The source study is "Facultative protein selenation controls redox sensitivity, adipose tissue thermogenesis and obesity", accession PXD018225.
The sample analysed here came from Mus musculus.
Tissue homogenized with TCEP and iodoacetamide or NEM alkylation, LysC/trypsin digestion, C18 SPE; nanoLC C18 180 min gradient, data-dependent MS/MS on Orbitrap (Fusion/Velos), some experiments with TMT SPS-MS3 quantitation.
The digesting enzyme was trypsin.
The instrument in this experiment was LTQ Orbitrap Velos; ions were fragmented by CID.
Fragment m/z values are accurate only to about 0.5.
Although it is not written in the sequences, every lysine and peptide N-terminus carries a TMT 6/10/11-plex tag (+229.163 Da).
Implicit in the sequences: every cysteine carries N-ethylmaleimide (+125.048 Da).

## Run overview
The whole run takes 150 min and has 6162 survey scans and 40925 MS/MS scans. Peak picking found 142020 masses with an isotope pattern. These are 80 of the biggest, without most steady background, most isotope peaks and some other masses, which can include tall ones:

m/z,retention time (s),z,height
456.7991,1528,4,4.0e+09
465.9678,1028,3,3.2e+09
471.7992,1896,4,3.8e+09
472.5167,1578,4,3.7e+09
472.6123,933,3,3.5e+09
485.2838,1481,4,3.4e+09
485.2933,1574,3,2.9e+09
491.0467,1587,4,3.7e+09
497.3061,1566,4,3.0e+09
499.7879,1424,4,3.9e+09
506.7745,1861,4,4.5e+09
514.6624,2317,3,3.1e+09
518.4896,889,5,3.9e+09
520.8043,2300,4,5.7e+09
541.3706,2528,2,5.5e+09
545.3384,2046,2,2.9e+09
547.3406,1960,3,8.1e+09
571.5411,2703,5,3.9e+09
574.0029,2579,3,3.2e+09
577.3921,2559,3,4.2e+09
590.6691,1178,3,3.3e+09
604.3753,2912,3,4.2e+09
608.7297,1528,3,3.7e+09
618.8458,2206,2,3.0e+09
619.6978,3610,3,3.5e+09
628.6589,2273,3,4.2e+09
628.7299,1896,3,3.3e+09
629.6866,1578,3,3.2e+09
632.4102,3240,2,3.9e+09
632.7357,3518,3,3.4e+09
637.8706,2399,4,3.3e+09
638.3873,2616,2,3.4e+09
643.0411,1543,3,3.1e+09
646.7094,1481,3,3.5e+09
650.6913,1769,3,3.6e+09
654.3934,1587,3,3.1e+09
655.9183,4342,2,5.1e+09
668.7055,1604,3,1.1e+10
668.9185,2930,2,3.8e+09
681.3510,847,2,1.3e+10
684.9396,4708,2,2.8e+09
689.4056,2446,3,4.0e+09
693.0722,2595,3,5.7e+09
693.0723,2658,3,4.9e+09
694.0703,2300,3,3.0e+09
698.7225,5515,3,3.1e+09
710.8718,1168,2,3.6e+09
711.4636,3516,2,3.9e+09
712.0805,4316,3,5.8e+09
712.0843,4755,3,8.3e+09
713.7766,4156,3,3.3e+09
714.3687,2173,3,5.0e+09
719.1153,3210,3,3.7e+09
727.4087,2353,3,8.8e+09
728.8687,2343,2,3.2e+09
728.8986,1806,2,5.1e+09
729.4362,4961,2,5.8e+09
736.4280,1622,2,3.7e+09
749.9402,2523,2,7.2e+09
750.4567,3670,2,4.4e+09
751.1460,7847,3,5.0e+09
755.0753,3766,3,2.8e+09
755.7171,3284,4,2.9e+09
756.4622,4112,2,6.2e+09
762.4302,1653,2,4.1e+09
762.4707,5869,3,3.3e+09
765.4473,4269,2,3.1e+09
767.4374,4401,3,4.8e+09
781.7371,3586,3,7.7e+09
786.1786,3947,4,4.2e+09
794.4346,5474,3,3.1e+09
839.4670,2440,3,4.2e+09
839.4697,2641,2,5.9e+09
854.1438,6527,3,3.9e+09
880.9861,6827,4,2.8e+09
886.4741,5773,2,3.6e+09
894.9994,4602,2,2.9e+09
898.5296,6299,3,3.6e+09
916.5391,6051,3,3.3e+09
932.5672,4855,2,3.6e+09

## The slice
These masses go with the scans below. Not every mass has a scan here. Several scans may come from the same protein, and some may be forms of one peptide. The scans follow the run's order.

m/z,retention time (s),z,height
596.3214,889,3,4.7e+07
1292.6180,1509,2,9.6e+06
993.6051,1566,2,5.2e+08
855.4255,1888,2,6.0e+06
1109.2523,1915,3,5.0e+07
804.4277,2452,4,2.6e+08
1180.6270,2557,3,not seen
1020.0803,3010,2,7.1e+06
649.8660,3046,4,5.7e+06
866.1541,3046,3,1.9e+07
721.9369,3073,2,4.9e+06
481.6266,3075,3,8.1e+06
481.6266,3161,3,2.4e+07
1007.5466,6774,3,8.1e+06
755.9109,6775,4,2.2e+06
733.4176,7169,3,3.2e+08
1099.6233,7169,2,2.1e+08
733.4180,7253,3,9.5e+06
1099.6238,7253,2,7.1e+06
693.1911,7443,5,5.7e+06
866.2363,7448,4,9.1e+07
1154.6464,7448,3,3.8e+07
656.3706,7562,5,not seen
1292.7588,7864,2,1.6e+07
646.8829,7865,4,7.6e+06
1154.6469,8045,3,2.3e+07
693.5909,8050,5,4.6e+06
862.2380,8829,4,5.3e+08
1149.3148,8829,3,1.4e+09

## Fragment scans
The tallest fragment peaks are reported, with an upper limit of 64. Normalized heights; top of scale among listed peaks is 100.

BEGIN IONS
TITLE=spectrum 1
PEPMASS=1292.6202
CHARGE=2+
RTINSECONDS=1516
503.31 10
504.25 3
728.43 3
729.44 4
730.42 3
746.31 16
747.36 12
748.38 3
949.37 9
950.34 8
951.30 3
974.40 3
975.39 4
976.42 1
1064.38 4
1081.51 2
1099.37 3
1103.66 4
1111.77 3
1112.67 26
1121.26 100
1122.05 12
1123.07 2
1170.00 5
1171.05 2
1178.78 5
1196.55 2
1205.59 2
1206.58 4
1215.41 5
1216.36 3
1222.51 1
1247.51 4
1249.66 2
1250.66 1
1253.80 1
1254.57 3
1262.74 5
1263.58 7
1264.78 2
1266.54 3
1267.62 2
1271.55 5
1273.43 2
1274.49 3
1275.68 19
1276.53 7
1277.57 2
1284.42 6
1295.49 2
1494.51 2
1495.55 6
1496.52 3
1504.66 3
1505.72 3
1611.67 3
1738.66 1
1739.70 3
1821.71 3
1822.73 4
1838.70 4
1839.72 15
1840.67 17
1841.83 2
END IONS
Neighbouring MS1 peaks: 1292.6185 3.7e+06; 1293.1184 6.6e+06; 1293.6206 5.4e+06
Explained peaks: y4 at 503.31, y6 +QD at 746.31, y8 +ID at 974.40, y9 +E at 1103.66, b8 at 1178.78, y6-H2O at 728.43, y6-NH3 at 729.44, b7-NH3 at 1064.38, b9-H2O at 1275.68, y4 isotope at 504.25
First choice: N[+0.9840]NYATMRPDSTEIDQDTINR 0.55 / NN[+0.9840]YATMRPDSTEIDQDTINR 0.30
Protein: Collagen alpha-2(VI) chain (Col6a2, Q02788)

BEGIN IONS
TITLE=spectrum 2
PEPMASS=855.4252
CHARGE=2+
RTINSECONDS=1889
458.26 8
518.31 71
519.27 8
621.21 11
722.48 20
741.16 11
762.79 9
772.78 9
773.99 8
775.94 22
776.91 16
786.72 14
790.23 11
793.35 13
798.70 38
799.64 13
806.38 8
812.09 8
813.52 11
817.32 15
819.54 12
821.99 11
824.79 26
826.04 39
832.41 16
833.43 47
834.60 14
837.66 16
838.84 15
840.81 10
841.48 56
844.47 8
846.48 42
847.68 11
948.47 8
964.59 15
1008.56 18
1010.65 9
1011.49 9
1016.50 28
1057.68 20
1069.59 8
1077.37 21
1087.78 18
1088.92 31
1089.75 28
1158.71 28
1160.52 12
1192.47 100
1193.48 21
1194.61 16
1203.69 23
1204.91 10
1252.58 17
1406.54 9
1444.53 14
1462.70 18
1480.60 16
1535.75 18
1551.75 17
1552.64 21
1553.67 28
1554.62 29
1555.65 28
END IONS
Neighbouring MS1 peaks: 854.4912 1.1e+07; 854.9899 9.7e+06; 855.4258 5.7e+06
Explained peaks: y4 at 518.31, y10 at 1252.58, b1 +C at 458.26, b2 +Y at 621.21, b3 +T at 722.48, b5 +QN at 964.59, b6 +I at 1077.37, b7 +D at 1192.47, b9 +TL at 1406.54, b10 +E at 1535.75, b4-H2O at 832.41, b4-NH3 at 833.43, precursor-H2O++ at 846.48, y4 isotope at 519.27, b4-NH3 isotope at 834.60, b7 isotope at 1193.48
First choice: CYTQNIDTLER 0.99
Protein: NAD-dependent protein deacetylase sirtuin-2 (Sirt2, Q8VDQ8)

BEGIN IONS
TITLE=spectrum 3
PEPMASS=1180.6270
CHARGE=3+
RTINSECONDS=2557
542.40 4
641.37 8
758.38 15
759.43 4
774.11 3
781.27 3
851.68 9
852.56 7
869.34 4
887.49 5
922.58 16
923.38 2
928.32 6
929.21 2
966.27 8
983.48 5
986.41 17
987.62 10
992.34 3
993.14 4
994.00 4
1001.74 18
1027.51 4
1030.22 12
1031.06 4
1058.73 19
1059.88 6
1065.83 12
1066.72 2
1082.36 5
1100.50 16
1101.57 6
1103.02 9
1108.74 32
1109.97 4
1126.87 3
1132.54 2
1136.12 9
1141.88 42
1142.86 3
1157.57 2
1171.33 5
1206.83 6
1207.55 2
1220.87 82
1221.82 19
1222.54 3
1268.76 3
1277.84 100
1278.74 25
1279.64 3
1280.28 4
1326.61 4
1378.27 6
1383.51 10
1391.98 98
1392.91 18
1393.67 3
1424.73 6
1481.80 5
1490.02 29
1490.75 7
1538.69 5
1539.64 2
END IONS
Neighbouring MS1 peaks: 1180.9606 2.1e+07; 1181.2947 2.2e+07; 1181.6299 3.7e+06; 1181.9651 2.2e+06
Explained peaks: y7 at 758.38, y9 +PM at 986.41, y10 +N at 1100.50, y13 +PQV at 1424.73, y14 +G at 1481.80, y15 +G at 1538.69, b9++ at 851.68, b11++ +AA at 922.58, b13++ +SA at 1001.74, b14++ +G at 1030.22, b15++ +G at 1058.73, b17++ +PQ at 1171.33, b18++ +V at 1220.87, b19++ +N at 1277.84, b21++ +PM at 1391.98, b23++ +PV at 1490.02, b25+++ +TD at 1065.83, b26+++ +E at 1108.74, b27+++ +V at 1141.88, y7 isotope at 759.43, y10 isotope at 1101.57, y15 isotope at 1539.64
First choice: KKPSEGEEEAASAGGPQVNPMPVTDEVV 0.90
Protein: Cytochrome b-245 light chain (Cyba, Q61462)

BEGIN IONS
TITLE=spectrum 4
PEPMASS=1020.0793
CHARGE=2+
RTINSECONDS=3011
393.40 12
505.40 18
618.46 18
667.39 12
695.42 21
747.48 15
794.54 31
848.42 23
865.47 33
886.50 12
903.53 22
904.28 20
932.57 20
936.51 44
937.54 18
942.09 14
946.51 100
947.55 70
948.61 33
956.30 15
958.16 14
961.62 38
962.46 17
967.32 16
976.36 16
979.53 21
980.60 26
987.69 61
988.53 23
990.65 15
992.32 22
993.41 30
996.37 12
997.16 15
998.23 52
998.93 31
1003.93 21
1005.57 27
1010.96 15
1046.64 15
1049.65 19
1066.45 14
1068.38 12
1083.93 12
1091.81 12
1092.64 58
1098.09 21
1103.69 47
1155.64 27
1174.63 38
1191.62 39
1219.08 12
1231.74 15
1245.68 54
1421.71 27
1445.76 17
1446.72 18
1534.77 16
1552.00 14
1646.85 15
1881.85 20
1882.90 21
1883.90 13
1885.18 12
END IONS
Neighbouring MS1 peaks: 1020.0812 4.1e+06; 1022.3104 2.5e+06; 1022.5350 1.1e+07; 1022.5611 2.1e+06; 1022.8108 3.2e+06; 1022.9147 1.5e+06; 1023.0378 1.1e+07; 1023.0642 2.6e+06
Explained peaks: y2 +KE at 505.40, y3 +I at 618.46, y4 +E at 747.48, y5 +T at 848.42, y6 +V at 947.55, y7 +V at 1046.64, y8 +G at 1103.69, y9 +A at 1174.63, y10 +A at 1245.68, y12 +TV at 1445.76, y15 +GGS at 1646.85, b5 at 695.42, b6 +V at 794.54, b7 +A at 865.47, b8 +A at 936.51, b9 +G at 993.41, b10 +V at 1092.64, b11 +V at 1191.62, b13 +TE at 1421.71, b14 +I at 1534.77, b15++ +K at 946.51, a5 at 667.39, precursor-H2O++ at 1010.96, b8 isotope at 937.54, y6 isotope at 948.61, y12 isotope at 1446.72
First choice: YGGSTVAAGVVTEIKE 0.99
Protein: HBS1-like protein (Hbs1l, Q69ZS7)

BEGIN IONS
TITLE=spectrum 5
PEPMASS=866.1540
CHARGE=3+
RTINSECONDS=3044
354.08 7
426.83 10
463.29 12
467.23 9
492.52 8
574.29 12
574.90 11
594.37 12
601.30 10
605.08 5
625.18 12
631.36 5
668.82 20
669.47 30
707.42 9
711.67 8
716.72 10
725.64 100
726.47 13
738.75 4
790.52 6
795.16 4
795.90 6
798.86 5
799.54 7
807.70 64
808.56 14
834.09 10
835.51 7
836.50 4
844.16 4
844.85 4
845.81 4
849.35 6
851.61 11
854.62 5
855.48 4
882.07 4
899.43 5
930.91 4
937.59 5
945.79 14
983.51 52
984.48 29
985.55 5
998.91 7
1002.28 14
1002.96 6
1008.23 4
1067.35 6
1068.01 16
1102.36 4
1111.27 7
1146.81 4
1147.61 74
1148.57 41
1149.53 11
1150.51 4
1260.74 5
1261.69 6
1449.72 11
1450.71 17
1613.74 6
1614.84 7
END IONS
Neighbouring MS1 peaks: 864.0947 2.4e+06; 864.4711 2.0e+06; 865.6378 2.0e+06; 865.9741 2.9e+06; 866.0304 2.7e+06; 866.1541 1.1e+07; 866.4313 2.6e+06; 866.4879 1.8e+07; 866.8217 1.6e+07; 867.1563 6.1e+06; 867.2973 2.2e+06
Explained peaks: y2 +SK at 463.29, y3 +M at 594.37, y4 +L at 707.42, y5 +Q at 835.51, y8 +PSQ at 1147.61, y8++ at 574.29, y9 +L at 1260.74, y9++ at 631.36, y12 +PQQ at 1613.74, y12++ at 807.70, y14++ +AL at 899.43, b3 +FSH at 601.30, b5 +PT at 799.54, b7 +AL at 983.51, b9++ +PQ at 605.08, b10++ +Q at 668.82, b11 +L at 1449.72, b11++ at 725.64, b15++ at 945.79, b16++ +L at 1002.28, b17++ +M at 1068.01, b6-H2O++ at 426.83, b11-H2O++ or b11-NH3++ at 716.72, y5 isotope at 836.50, b7 isotope at 984.48, y8 isotope at 1148.57, y12 isotope at 1614.84
First choice: FSHPTALPQQLPSQQLMSK 0.99
Protein: La-related protein 1 (Larp1, Q6ZQ58)

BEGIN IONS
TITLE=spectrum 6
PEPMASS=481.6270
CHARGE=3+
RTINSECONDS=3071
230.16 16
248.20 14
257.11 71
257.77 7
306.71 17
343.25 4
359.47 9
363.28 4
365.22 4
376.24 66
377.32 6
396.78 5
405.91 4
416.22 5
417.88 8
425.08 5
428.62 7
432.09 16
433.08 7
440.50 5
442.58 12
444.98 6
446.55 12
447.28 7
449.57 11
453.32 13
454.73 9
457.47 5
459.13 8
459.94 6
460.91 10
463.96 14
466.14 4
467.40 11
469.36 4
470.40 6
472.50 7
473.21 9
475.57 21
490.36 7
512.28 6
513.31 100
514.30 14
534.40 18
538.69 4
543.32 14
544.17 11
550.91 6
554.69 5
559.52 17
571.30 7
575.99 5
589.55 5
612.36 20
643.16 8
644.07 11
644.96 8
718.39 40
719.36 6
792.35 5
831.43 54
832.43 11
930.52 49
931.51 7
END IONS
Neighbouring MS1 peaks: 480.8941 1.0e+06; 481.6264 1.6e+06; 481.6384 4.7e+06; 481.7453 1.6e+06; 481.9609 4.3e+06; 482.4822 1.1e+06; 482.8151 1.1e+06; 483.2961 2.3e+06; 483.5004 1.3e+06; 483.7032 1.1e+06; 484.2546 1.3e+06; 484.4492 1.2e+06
Explained peaks: y1 +K at 376.24, y2 +H at 513.31, y2++ at 257.11, y3 +V at 612.36, y3++ at 306.71, y4++ +L at 363.28, y6++ +FC at 550.91, b1 +I at 343.25, b2 +F at 490.36, b3 +C at 718.39, b4 +L at 831.43, b4++ at 416.22, b5 +V at 930.52, b6++ +H at 534.40, precursor-H2O+++ at 475.57, y1 isotope at 377.32, y2 isotope at 514.30, b3 isotope at 719.36, b4 isotope at 832.43, b5 isotope at 931.51
First choice: IFCLVHK 0.99
Protein: Ras-related GTP-binding protein A (Rraga, Q80X95) (or a close relative)

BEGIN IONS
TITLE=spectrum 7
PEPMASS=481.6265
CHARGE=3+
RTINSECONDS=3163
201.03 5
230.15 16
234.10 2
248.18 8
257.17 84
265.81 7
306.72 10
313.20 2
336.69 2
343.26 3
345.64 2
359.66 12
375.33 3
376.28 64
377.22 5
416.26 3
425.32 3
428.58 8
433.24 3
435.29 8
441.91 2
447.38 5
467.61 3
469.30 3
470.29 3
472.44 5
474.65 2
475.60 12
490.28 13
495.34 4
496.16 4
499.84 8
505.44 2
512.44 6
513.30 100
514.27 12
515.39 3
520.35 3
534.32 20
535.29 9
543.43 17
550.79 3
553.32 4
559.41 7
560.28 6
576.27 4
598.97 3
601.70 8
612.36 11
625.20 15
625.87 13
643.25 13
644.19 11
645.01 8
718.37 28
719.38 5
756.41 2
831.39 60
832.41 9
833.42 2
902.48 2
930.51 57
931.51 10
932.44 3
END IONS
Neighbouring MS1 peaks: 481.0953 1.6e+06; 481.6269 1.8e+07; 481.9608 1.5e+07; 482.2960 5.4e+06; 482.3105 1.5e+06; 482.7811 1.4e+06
The same precursor as scan 6, but 2 min later. The peaks in common include scan 6's b5, b6++, y1, y2, y2++, y3, y3++ and y6++.
Explained peaks: y1 +K at 376.28, y2 +H at 513.30, y2++ at 257.17, y3 +V at 612.36, y3++ at 306.72, y6++ +FCL at 550.79, b1 +I at 343.26, b2 +F at 490.28, b3 +C at 718.37, b3++ at 359.66, b4 +L at 831.39, b4++ at 416.26, b5 +V at 930.51, b6++ +H at 534.32, y2-H2O at 495.34, precursor-H2O+++ at 475.60, y1 isotope at 377.22, y2 isotope at 514.27, b3 isotope at 719.38, b4 isotope at 832.41, b5 isotope at 931.51
First choice: IFCLVHK 0.99
Protein: Ras-related GTP-binding protein A (Rraga, Q80X95) (or a close relative)

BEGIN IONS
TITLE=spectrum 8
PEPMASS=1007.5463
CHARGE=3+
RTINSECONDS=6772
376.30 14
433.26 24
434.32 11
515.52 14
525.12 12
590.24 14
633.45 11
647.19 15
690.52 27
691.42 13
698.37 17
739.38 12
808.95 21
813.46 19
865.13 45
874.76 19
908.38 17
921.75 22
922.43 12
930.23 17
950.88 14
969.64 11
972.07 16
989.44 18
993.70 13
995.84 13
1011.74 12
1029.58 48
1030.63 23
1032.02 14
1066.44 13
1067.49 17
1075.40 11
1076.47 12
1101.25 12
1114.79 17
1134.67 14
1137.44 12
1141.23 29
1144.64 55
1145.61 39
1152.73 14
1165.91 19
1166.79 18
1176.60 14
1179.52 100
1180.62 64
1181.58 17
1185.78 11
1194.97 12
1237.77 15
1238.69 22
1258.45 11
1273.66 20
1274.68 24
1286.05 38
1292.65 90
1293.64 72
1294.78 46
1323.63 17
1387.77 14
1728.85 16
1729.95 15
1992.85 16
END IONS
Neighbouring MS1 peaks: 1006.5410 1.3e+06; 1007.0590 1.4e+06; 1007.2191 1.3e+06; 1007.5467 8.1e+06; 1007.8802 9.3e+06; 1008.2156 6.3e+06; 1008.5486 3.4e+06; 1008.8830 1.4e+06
Explained peaks: y1 +K at 376.30, y2 +G at 433.26, y4 +SL at 633.45, y5 +G at 690.52, y8 +PEL at 1029.58, y8++ at 515.52, y9 +D at 1144.64, y10 +E at 1273.66, y15 at 1728.85, y15++ at 865.13, y16++ +L at 921.75, b6 at 908.38, b8 +SA at 1066.44, b9 +I at 1179.52, b9++ at 590.24, b10 +L at 1292.65, b12++ +PS at 739.38, b15++ +SAL at 874.76, b21++ at 1194.97, b24++ +SLG at 1323.63, b10-H2O at 1274.68, b14-H2O++ at 808.95, b21-H2O++ at 1185.78, y5 isotope at 691.42, y8 isotope at 1030.63, y9 isotope at 1145.61, b9 isotope at 1180.62, b10 isotope at 1293.64, y15 isotope at 1729.95
First choice: YDLESASAILPSSALEDPELGSLGK 0.99
Protein: Rab11 family-interacting protein 5 (Rab11fip5, Q8R361)

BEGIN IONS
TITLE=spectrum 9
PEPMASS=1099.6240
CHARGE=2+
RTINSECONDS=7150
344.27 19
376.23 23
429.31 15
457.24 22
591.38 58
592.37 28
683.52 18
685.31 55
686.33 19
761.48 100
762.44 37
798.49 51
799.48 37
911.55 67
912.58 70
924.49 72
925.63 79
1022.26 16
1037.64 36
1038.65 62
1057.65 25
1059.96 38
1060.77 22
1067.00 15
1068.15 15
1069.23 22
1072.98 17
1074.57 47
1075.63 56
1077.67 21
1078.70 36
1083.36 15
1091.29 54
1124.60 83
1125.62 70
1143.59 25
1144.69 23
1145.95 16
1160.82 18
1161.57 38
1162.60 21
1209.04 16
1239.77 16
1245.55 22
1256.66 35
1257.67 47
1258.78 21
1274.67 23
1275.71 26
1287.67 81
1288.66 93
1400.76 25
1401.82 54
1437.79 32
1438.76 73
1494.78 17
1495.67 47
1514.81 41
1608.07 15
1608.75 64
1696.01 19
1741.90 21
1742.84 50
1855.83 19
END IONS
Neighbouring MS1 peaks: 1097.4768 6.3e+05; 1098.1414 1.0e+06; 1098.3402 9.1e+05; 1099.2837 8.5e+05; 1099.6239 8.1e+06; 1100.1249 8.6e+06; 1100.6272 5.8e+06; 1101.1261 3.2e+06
Explained peaks: y1 +K at 376.23, y3 +SQ at 591.38, y5 +GI at 761.48, y6 +Y at 924.49, y7 +L at 1037.64, y8 +S at 1124.60, y9 +Y at 1287.67, y10 +L at 1400.76, y12 +CL at 1741.90, b1 +N at 344.27, b2 +L at 457.24, b3 +C at 685.31, b4 +L at 798.49, b5 +L at 911.55, b6 +Y at 1074.57, b7 +S at 1161.57, b8 +L at 1274.67, b9 +Y at 1437.79, b10 +G at 1494.78, b6-NH3 at 1057.65, b7-H2O at 1143.59, b8-H2O at 1256.66, b8-NH3 at 1257.67, a2 at 429.31, y3 isotope at 592.37, b3 isotope at 686.33, y5 isotope at 762.44, y8 isotope at 1125.62, b7 isotope at 1162.60, b8-NH3 isotope at 1258.78
First choice: NLCLLYSLYGISQK 0.99
Protein: Peroxisomal acyl-coenzyme A oxidase 1 (Acox1, Q9R0H0)

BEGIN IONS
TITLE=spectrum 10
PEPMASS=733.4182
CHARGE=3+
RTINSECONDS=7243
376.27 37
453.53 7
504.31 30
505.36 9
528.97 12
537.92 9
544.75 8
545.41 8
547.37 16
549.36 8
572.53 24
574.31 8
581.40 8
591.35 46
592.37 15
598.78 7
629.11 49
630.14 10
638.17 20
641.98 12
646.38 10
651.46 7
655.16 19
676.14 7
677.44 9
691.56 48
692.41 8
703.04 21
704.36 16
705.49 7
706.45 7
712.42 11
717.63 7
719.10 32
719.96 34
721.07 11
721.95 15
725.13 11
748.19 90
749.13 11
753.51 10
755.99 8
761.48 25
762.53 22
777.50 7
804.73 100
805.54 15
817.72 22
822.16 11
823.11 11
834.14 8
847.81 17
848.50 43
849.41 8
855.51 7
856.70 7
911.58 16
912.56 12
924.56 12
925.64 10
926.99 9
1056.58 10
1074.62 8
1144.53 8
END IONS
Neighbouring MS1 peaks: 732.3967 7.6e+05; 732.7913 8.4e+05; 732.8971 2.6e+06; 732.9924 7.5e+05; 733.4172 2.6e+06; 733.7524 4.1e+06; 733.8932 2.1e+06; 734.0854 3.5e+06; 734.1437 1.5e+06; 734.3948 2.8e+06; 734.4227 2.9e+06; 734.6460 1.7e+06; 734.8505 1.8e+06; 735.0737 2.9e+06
Same neutral mass as scan 9, at another charge, but 2 min later. Recurring here: scan 9's b5, b6, y1, y3, y5 and y6.
Explained peaks: y1 +K at 376.27, y2 +Q at 504.31, y3 +S at 591.35, y4 +I at 704.36, y5 +G at 761.48, y6 +Y at 924.56, b5 at 911.58, b6 +Y at 1074.62, b7++ +S at 581.40, b8++ +L at 638.17, b9++ +Y at 719.10, b10++ +G at 748.19, b11++ +I at 804.73, y3-NH3 at 574.31, b6-H2O at 1056.58, b7-H2O++ at 572.53, b8-H2O++ at 629.11, y2 isotope at 505.36, y3 isotope at 592.37, y4 isotope at 705.49
First choice: NLCLLYSLYGISQK 0.99
Protein: Peroxisomal acyl-coenzyme A oxidase 1 (Acox1, Q9R0H0)

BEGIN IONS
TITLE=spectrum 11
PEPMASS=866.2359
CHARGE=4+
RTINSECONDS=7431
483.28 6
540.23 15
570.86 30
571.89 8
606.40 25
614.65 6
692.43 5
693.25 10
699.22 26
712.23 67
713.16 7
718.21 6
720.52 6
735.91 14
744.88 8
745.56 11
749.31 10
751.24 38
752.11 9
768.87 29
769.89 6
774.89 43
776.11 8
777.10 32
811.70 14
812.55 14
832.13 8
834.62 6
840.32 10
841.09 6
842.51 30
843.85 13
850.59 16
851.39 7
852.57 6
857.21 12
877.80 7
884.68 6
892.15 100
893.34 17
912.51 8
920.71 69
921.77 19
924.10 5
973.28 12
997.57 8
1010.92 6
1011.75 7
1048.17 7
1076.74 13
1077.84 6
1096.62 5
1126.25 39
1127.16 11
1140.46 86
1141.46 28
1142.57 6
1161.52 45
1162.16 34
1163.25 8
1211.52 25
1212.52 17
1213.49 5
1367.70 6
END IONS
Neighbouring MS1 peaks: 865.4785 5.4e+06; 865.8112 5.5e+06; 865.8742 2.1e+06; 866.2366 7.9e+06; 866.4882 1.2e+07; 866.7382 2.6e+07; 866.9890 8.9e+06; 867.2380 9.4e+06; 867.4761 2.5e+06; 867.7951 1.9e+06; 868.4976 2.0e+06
Explained peaks: y5 at 692.43, y6 +G at 749.31, y9 +PFM[+15.9949] at 1140.46, y9++ at 570.86, y10 +A at 1211.52, y10++ at 606.40, y12 +GV at 1367.70, y15++ +PGT at 811.70, y16++ +G at 840.32, b9++ at 720.52, b10++ +I at 777.10, b11++ +M at 842.51, b12++ +V at 892.15, b13++ +G at 920.71, b15++ +PG at 997.57, b16++ +T at 1048.17, b17++ +G at 1076.74, b18++ +V at 1126.25, b19++ +A at 1161.52, y9 isotope at 1141.46, y10 isotope at 1212.52
First choice: LPFKPTTPVIMVGPGTGVAPFM[+15.9949]GFIQER 0.90
Protein: NADPH--cytochrome P450 reductase (Por, P37040)

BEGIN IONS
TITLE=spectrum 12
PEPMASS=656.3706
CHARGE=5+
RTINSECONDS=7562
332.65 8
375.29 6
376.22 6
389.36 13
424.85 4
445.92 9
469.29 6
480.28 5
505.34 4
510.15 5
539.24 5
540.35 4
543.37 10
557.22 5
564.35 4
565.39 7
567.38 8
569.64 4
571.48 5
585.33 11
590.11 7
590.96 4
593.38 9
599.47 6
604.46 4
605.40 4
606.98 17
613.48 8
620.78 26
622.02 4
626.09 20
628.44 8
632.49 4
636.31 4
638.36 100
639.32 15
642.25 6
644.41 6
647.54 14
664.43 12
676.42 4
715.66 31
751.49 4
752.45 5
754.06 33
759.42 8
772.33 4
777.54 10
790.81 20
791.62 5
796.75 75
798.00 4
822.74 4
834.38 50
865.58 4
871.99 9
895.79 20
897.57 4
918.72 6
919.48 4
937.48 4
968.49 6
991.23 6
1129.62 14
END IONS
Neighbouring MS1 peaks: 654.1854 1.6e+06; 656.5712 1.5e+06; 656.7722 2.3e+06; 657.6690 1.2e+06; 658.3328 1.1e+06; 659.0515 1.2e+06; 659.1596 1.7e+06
Explained peaks: y7 at 968.49, y16++ at 991.23, y17+++ +Y at 715.66, y18+++ +D at 754.06, y19+++ +Q at 796.75, y20+++ +L at 834.38, y21+++ +I at 871.99, y22+++ +A at 895.79, b2 +HI at 480.28, b3 +L at 593.38, b4 +A at 664.43, b5 +I at 777.54, b5++ at 389.36, b6++ +L at 445.92, b8++ +QD at 567.38, a3 at 565.39
First choice: HILAILQDYPSLRPPIDHLCELLPR picked at isotope +1 0.95
Protein: NADPH--cytochrome P450 reductase (Por, P37040)

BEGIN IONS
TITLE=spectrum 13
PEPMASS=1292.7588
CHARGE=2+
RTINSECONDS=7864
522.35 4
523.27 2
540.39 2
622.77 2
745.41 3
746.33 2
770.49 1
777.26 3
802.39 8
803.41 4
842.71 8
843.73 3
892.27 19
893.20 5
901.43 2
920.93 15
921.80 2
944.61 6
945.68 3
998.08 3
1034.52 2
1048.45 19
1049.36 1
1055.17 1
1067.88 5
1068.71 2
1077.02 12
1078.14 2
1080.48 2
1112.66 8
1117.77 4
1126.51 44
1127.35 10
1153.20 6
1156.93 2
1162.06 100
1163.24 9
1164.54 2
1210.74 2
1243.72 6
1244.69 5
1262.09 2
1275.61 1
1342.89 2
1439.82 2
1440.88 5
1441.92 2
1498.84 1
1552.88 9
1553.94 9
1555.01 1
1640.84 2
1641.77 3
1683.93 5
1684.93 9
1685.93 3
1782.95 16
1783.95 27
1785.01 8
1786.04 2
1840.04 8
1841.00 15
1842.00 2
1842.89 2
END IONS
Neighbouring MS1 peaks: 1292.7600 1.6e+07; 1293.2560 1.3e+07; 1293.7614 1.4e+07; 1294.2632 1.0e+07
Relative to scan 11, the neutral mass is about 877.41 Da lighter. Shared peaks include scan 11's b11++, b12++, b17++ and b18++.
Explained peaks: y8 at 745.41, y9 +G at 802.39, b4 at 944.61, b7 +PTT at 1243.72, b9 +PV at 1439.82, b10 +I at 1552.88, b11 +M at 1683.93, b11++ at 842.71, b12 +V at 1782.95, b12++ at 892.27, b13 +G at 1840.04, b17++ at 1077.02, b18++ +V at 1126.51, b19++ +A at 1162.06, y20-H2O++ at 1112.66, y9 isotope at 803.41, b4 isotope at 945.68, b10 isotope at 1553.94
First choice: LPFKPTTPVIMVGPGTGVAPF 0.99
Protein: NADPH--cytochrome P450 reductase (Por, P37040)

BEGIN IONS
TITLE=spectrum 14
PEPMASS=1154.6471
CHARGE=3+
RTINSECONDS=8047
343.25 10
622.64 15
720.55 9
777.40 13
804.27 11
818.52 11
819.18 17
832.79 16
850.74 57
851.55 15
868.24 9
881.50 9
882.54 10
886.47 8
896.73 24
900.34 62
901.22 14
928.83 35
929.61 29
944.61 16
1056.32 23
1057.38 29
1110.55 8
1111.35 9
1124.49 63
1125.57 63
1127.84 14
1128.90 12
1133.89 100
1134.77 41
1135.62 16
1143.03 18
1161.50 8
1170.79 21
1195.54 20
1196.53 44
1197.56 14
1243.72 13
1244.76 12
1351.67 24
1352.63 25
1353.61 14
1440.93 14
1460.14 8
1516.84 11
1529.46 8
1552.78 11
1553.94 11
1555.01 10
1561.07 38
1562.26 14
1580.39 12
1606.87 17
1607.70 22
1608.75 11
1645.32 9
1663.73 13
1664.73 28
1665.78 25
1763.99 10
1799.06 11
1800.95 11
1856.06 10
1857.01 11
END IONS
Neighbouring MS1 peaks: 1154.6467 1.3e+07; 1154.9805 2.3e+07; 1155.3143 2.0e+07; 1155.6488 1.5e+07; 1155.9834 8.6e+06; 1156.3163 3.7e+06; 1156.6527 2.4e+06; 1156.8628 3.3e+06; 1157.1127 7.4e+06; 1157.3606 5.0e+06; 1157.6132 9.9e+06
Explained peaks: y9 at 1124.49, y10 +A at 1195.54, y12 +GV at 1351.67, y15 +PGT at 1606.87, y15++ at 804.27, y16 +G at 1663.73, y16++ at 832.79, y21++ at 1110.55, b1 +L at 343.25, b4 +PFK at 944.61, b7 +PTT at 1243.72, b7++ at 622.64, b9++ +PV at 720.55, b11++ +IM[+15.9949] at 850.74, b12 +V at 1799.06, b12++ at 900.34, b13 +G at 1856.06, b13++ at 928.83, b16++ +PGT at 1056.32, b18++ +GV at 1133.89, b7 isotope at 1244.76, y12 isotope at 1352.63, b13 isotope at 1857.01
First choice: LPFKPTTPVIM[+15.9949]VGPGTGVAPFMGFIQER 0.90
Protein: NADPH--cytochrome P450 reductase (Por, P37040)

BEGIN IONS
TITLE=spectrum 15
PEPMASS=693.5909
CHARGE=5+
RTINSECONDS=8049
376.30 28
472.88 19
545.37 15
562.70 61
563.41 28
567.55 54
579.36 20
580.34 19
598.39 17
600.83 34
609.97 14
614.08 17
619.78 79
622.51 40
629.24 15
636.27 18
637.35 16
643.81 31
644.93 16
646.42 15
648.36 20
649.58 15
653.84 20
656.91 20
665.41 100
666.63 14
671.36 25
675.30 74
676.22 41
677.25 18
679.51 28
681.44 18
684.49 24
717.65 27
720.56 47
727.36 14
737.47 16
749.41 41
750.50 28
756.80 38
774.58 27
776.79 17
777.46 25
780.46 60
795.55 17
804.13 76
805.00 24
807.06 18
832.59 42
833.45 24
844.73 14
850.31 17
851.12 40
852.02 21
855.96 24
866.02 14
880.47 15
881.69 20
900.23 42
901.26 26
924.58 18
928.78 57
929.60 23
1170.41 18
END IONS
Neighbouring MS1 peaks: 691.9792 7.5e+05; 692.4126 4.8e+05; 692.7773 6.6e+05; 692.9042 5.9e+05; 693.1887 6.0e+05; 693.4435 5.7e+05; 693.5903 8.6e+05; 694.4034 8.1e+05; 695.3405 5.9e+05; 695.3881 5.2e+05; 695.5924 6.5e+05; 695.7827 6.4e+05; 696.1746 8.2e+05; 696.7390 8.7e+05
Explained peaks: y4 at 545.37, y6 +GF at 749.41, y7 +M at 880.47, y10++ +APF at 598.39, y15++ at 804.13, y16++ +G at 832.59, b4++ at 472.88, b7++ +PTT at 622.51, b9++ +PV at 720.56, b12++ +IM[+15.9949]V at 900.23, b13++ +G at 928.78
First choice: LPFKPTTPVIM[+15.9949]VGPGTGVAPFMGFIQER picked at isotope +2 0.95
Protein: NADPH--cytochrome P450 reductase (Por, P37040)

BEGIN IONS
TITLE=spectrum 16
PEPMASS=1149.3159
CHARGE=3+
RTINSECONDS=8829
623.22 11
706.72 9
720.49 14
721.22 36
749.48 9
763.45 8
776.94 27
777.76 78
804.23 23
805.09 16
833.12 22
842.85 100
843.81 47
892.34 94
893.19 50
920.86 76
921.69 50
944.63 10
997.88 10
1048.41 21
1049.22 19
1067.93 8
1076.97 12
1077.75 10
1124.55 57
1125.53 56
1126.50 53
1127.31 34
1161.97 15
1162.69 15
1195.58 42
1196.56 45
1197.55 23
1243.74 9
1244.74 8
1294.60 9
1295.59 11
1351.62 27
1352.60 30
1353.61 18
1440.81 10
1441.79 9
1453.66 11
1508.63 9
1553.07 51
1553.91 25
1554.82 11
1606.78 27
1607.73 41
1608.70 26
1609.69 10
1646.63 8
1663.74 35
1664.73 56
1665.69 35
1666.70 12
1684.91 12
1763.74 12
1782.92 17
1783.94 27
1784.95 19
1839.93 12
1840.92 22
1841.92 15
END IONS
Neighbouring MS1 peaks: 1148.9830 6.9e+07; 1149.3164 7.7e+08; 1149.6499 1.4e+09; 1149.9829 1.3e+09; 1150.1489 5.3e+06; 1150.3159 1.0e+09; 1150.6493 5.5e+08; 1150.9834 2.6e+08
Compared with scan 11, this peptide measures about 15.99 Da lighter. The peaks in common include that scan's b11++, b12++, b13++, b15++, b16++, b17++, b19++ and y6. Shifted by that mass: that scan's y9 to 1124.55, y10 to 1195.58, y12 to 1351.62.
Explained peaks: y6 at 749.48, y9 +PFM at 1124.55, y10 +A at 1195.58, y11 +V at 1294.60, y12 +G at 1351.62, y15 +PGT at 1606.78, y15++ at 804.23, y16 +G at 1663.74, b4 at 944.63, b7 +PTT at 1243.74, b9++ +PV at 720.49, b10 +I at 1553.07, b10++ at 776.94, b11++ +M at 842.85, b12++ +V at 892.34, b13++ +G at 920.86, b15++ +PG at 997.88, b16++ +T at 1048.41, b17++ +G at 1076.97, b19++ +VA at 1161.97, y16-NH3 at 1646.63, b7 isotope at 1244.74, b10 isotope at 1553.91
First choice: LPFKPTTPVIMVGPGTGVAPFMGFIQER 0.90
Protein: NADPH--cytochrome P450 reductase (Por, P37040)

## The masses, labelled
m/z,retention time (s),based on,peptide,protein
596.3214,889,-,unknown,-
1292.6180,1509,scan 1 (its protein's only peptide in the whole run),N[+0.9840]NYATMRPDSTEIDQDTINR (site uncertain),Col6a2 (rests on one peptide)
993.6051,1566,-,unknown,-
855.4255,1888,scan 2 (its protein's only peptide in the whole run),CYTQNIDTLER,Sirt2 (rests on one peptide)
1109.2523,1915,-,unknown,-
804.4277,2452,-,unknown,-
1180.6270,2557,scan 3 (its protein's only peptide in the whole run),KKPSEGEEEAASAGGPQVNPMPVTDEVV,Cyba (rests on one peptide)
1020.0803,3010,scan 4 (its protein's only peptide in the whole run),YGGSTVAAGVVTEIKE,Hbs1l (rests on one peptide)
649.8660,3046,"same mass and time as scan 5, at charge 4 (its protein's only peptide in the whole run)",FSHPTALPQQLPSQQLMSK,Larp1 (rests on one peptide)
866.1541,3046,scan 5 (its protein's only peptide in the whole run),FSHPTALPQQLPSQQLMSK,Larp1 (rests on one peptide)
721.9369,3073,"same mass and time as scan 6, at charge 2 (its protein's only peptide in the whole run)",IFCLVHK,Rraga (or a close relative) (rests on one peptide)
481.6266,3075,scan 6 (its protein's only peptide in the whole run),IFCLVHK,Rraga (or a close relative) (rests on one peptide)
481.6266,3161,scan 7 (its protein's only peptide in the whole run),IFCLVHK,Rraga (or a close relative) (rests on one peptide)
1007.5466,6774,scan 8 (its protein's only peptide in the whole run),YDLESASAILPSSALEDPELGSLGK,Rab11fip5 (rests on one peptide)
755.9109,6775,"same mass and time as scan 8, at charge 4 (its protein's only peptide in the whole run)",YDLESASAILPSSALEDPELGSLGK,Rab11fip5 (rests on one peptide)
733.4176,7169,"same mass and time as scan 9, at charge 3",NLCLLYSLYGISQK,Acox1
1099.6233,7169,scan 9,NLCLLYSLYGISQK,Acox1
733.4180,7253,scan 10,NLCLLYSLYGISQK,Acox1
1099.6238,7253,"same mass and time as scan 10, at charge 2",NLCLLYSLYGISQK,Acox1
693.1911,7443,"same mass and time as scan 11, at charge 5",LPFKPTTPVIMVGPGTGVAPFM[+15.9949]GFIQER,Por
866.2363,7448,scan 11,LPFKPTTPVIMVGPGTGVAPFM[+15.9949]GFIQER,Por
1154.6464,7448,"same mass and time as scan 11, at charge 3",LPFKPTTPVIMVGPGTGVAPFM[+15.9949]GFIQER,Por
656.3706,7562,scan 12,HILAILQDYPSLRPPIDHLCELLPR picked at isotope +1,Por
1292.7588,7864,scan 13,LPFKPTTPVIMVGPGTGVAPF,Por
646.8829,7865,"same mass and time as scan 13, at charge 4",LPFKPTTPVIMVGPGTGVAPF,Por
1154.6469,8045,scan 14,LPFKPTTPVIM[+15.9949]VGPGTGVAPFMGFIQER,Por
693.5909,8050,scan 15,LPFKPTTPVIM[+15.9949]VGPGTGVAPFMGFIQER picked at isotope +2,Por
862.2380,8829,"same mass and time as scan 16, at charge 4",LPFKPTTPVIMVGPGTGVAPFMGFIQER,Por
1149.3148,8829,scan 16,LPFKPTTPVIMVGPGTGVAPFMGFIQER,Por

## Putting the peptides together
- Scans 11, 12, 13, 14, 15 and 16: 3 peptides of NADPH--cytochrome P450 reductase (Por, P37040). These scans cover residues 426-450 and 520-547 of its 678 residues.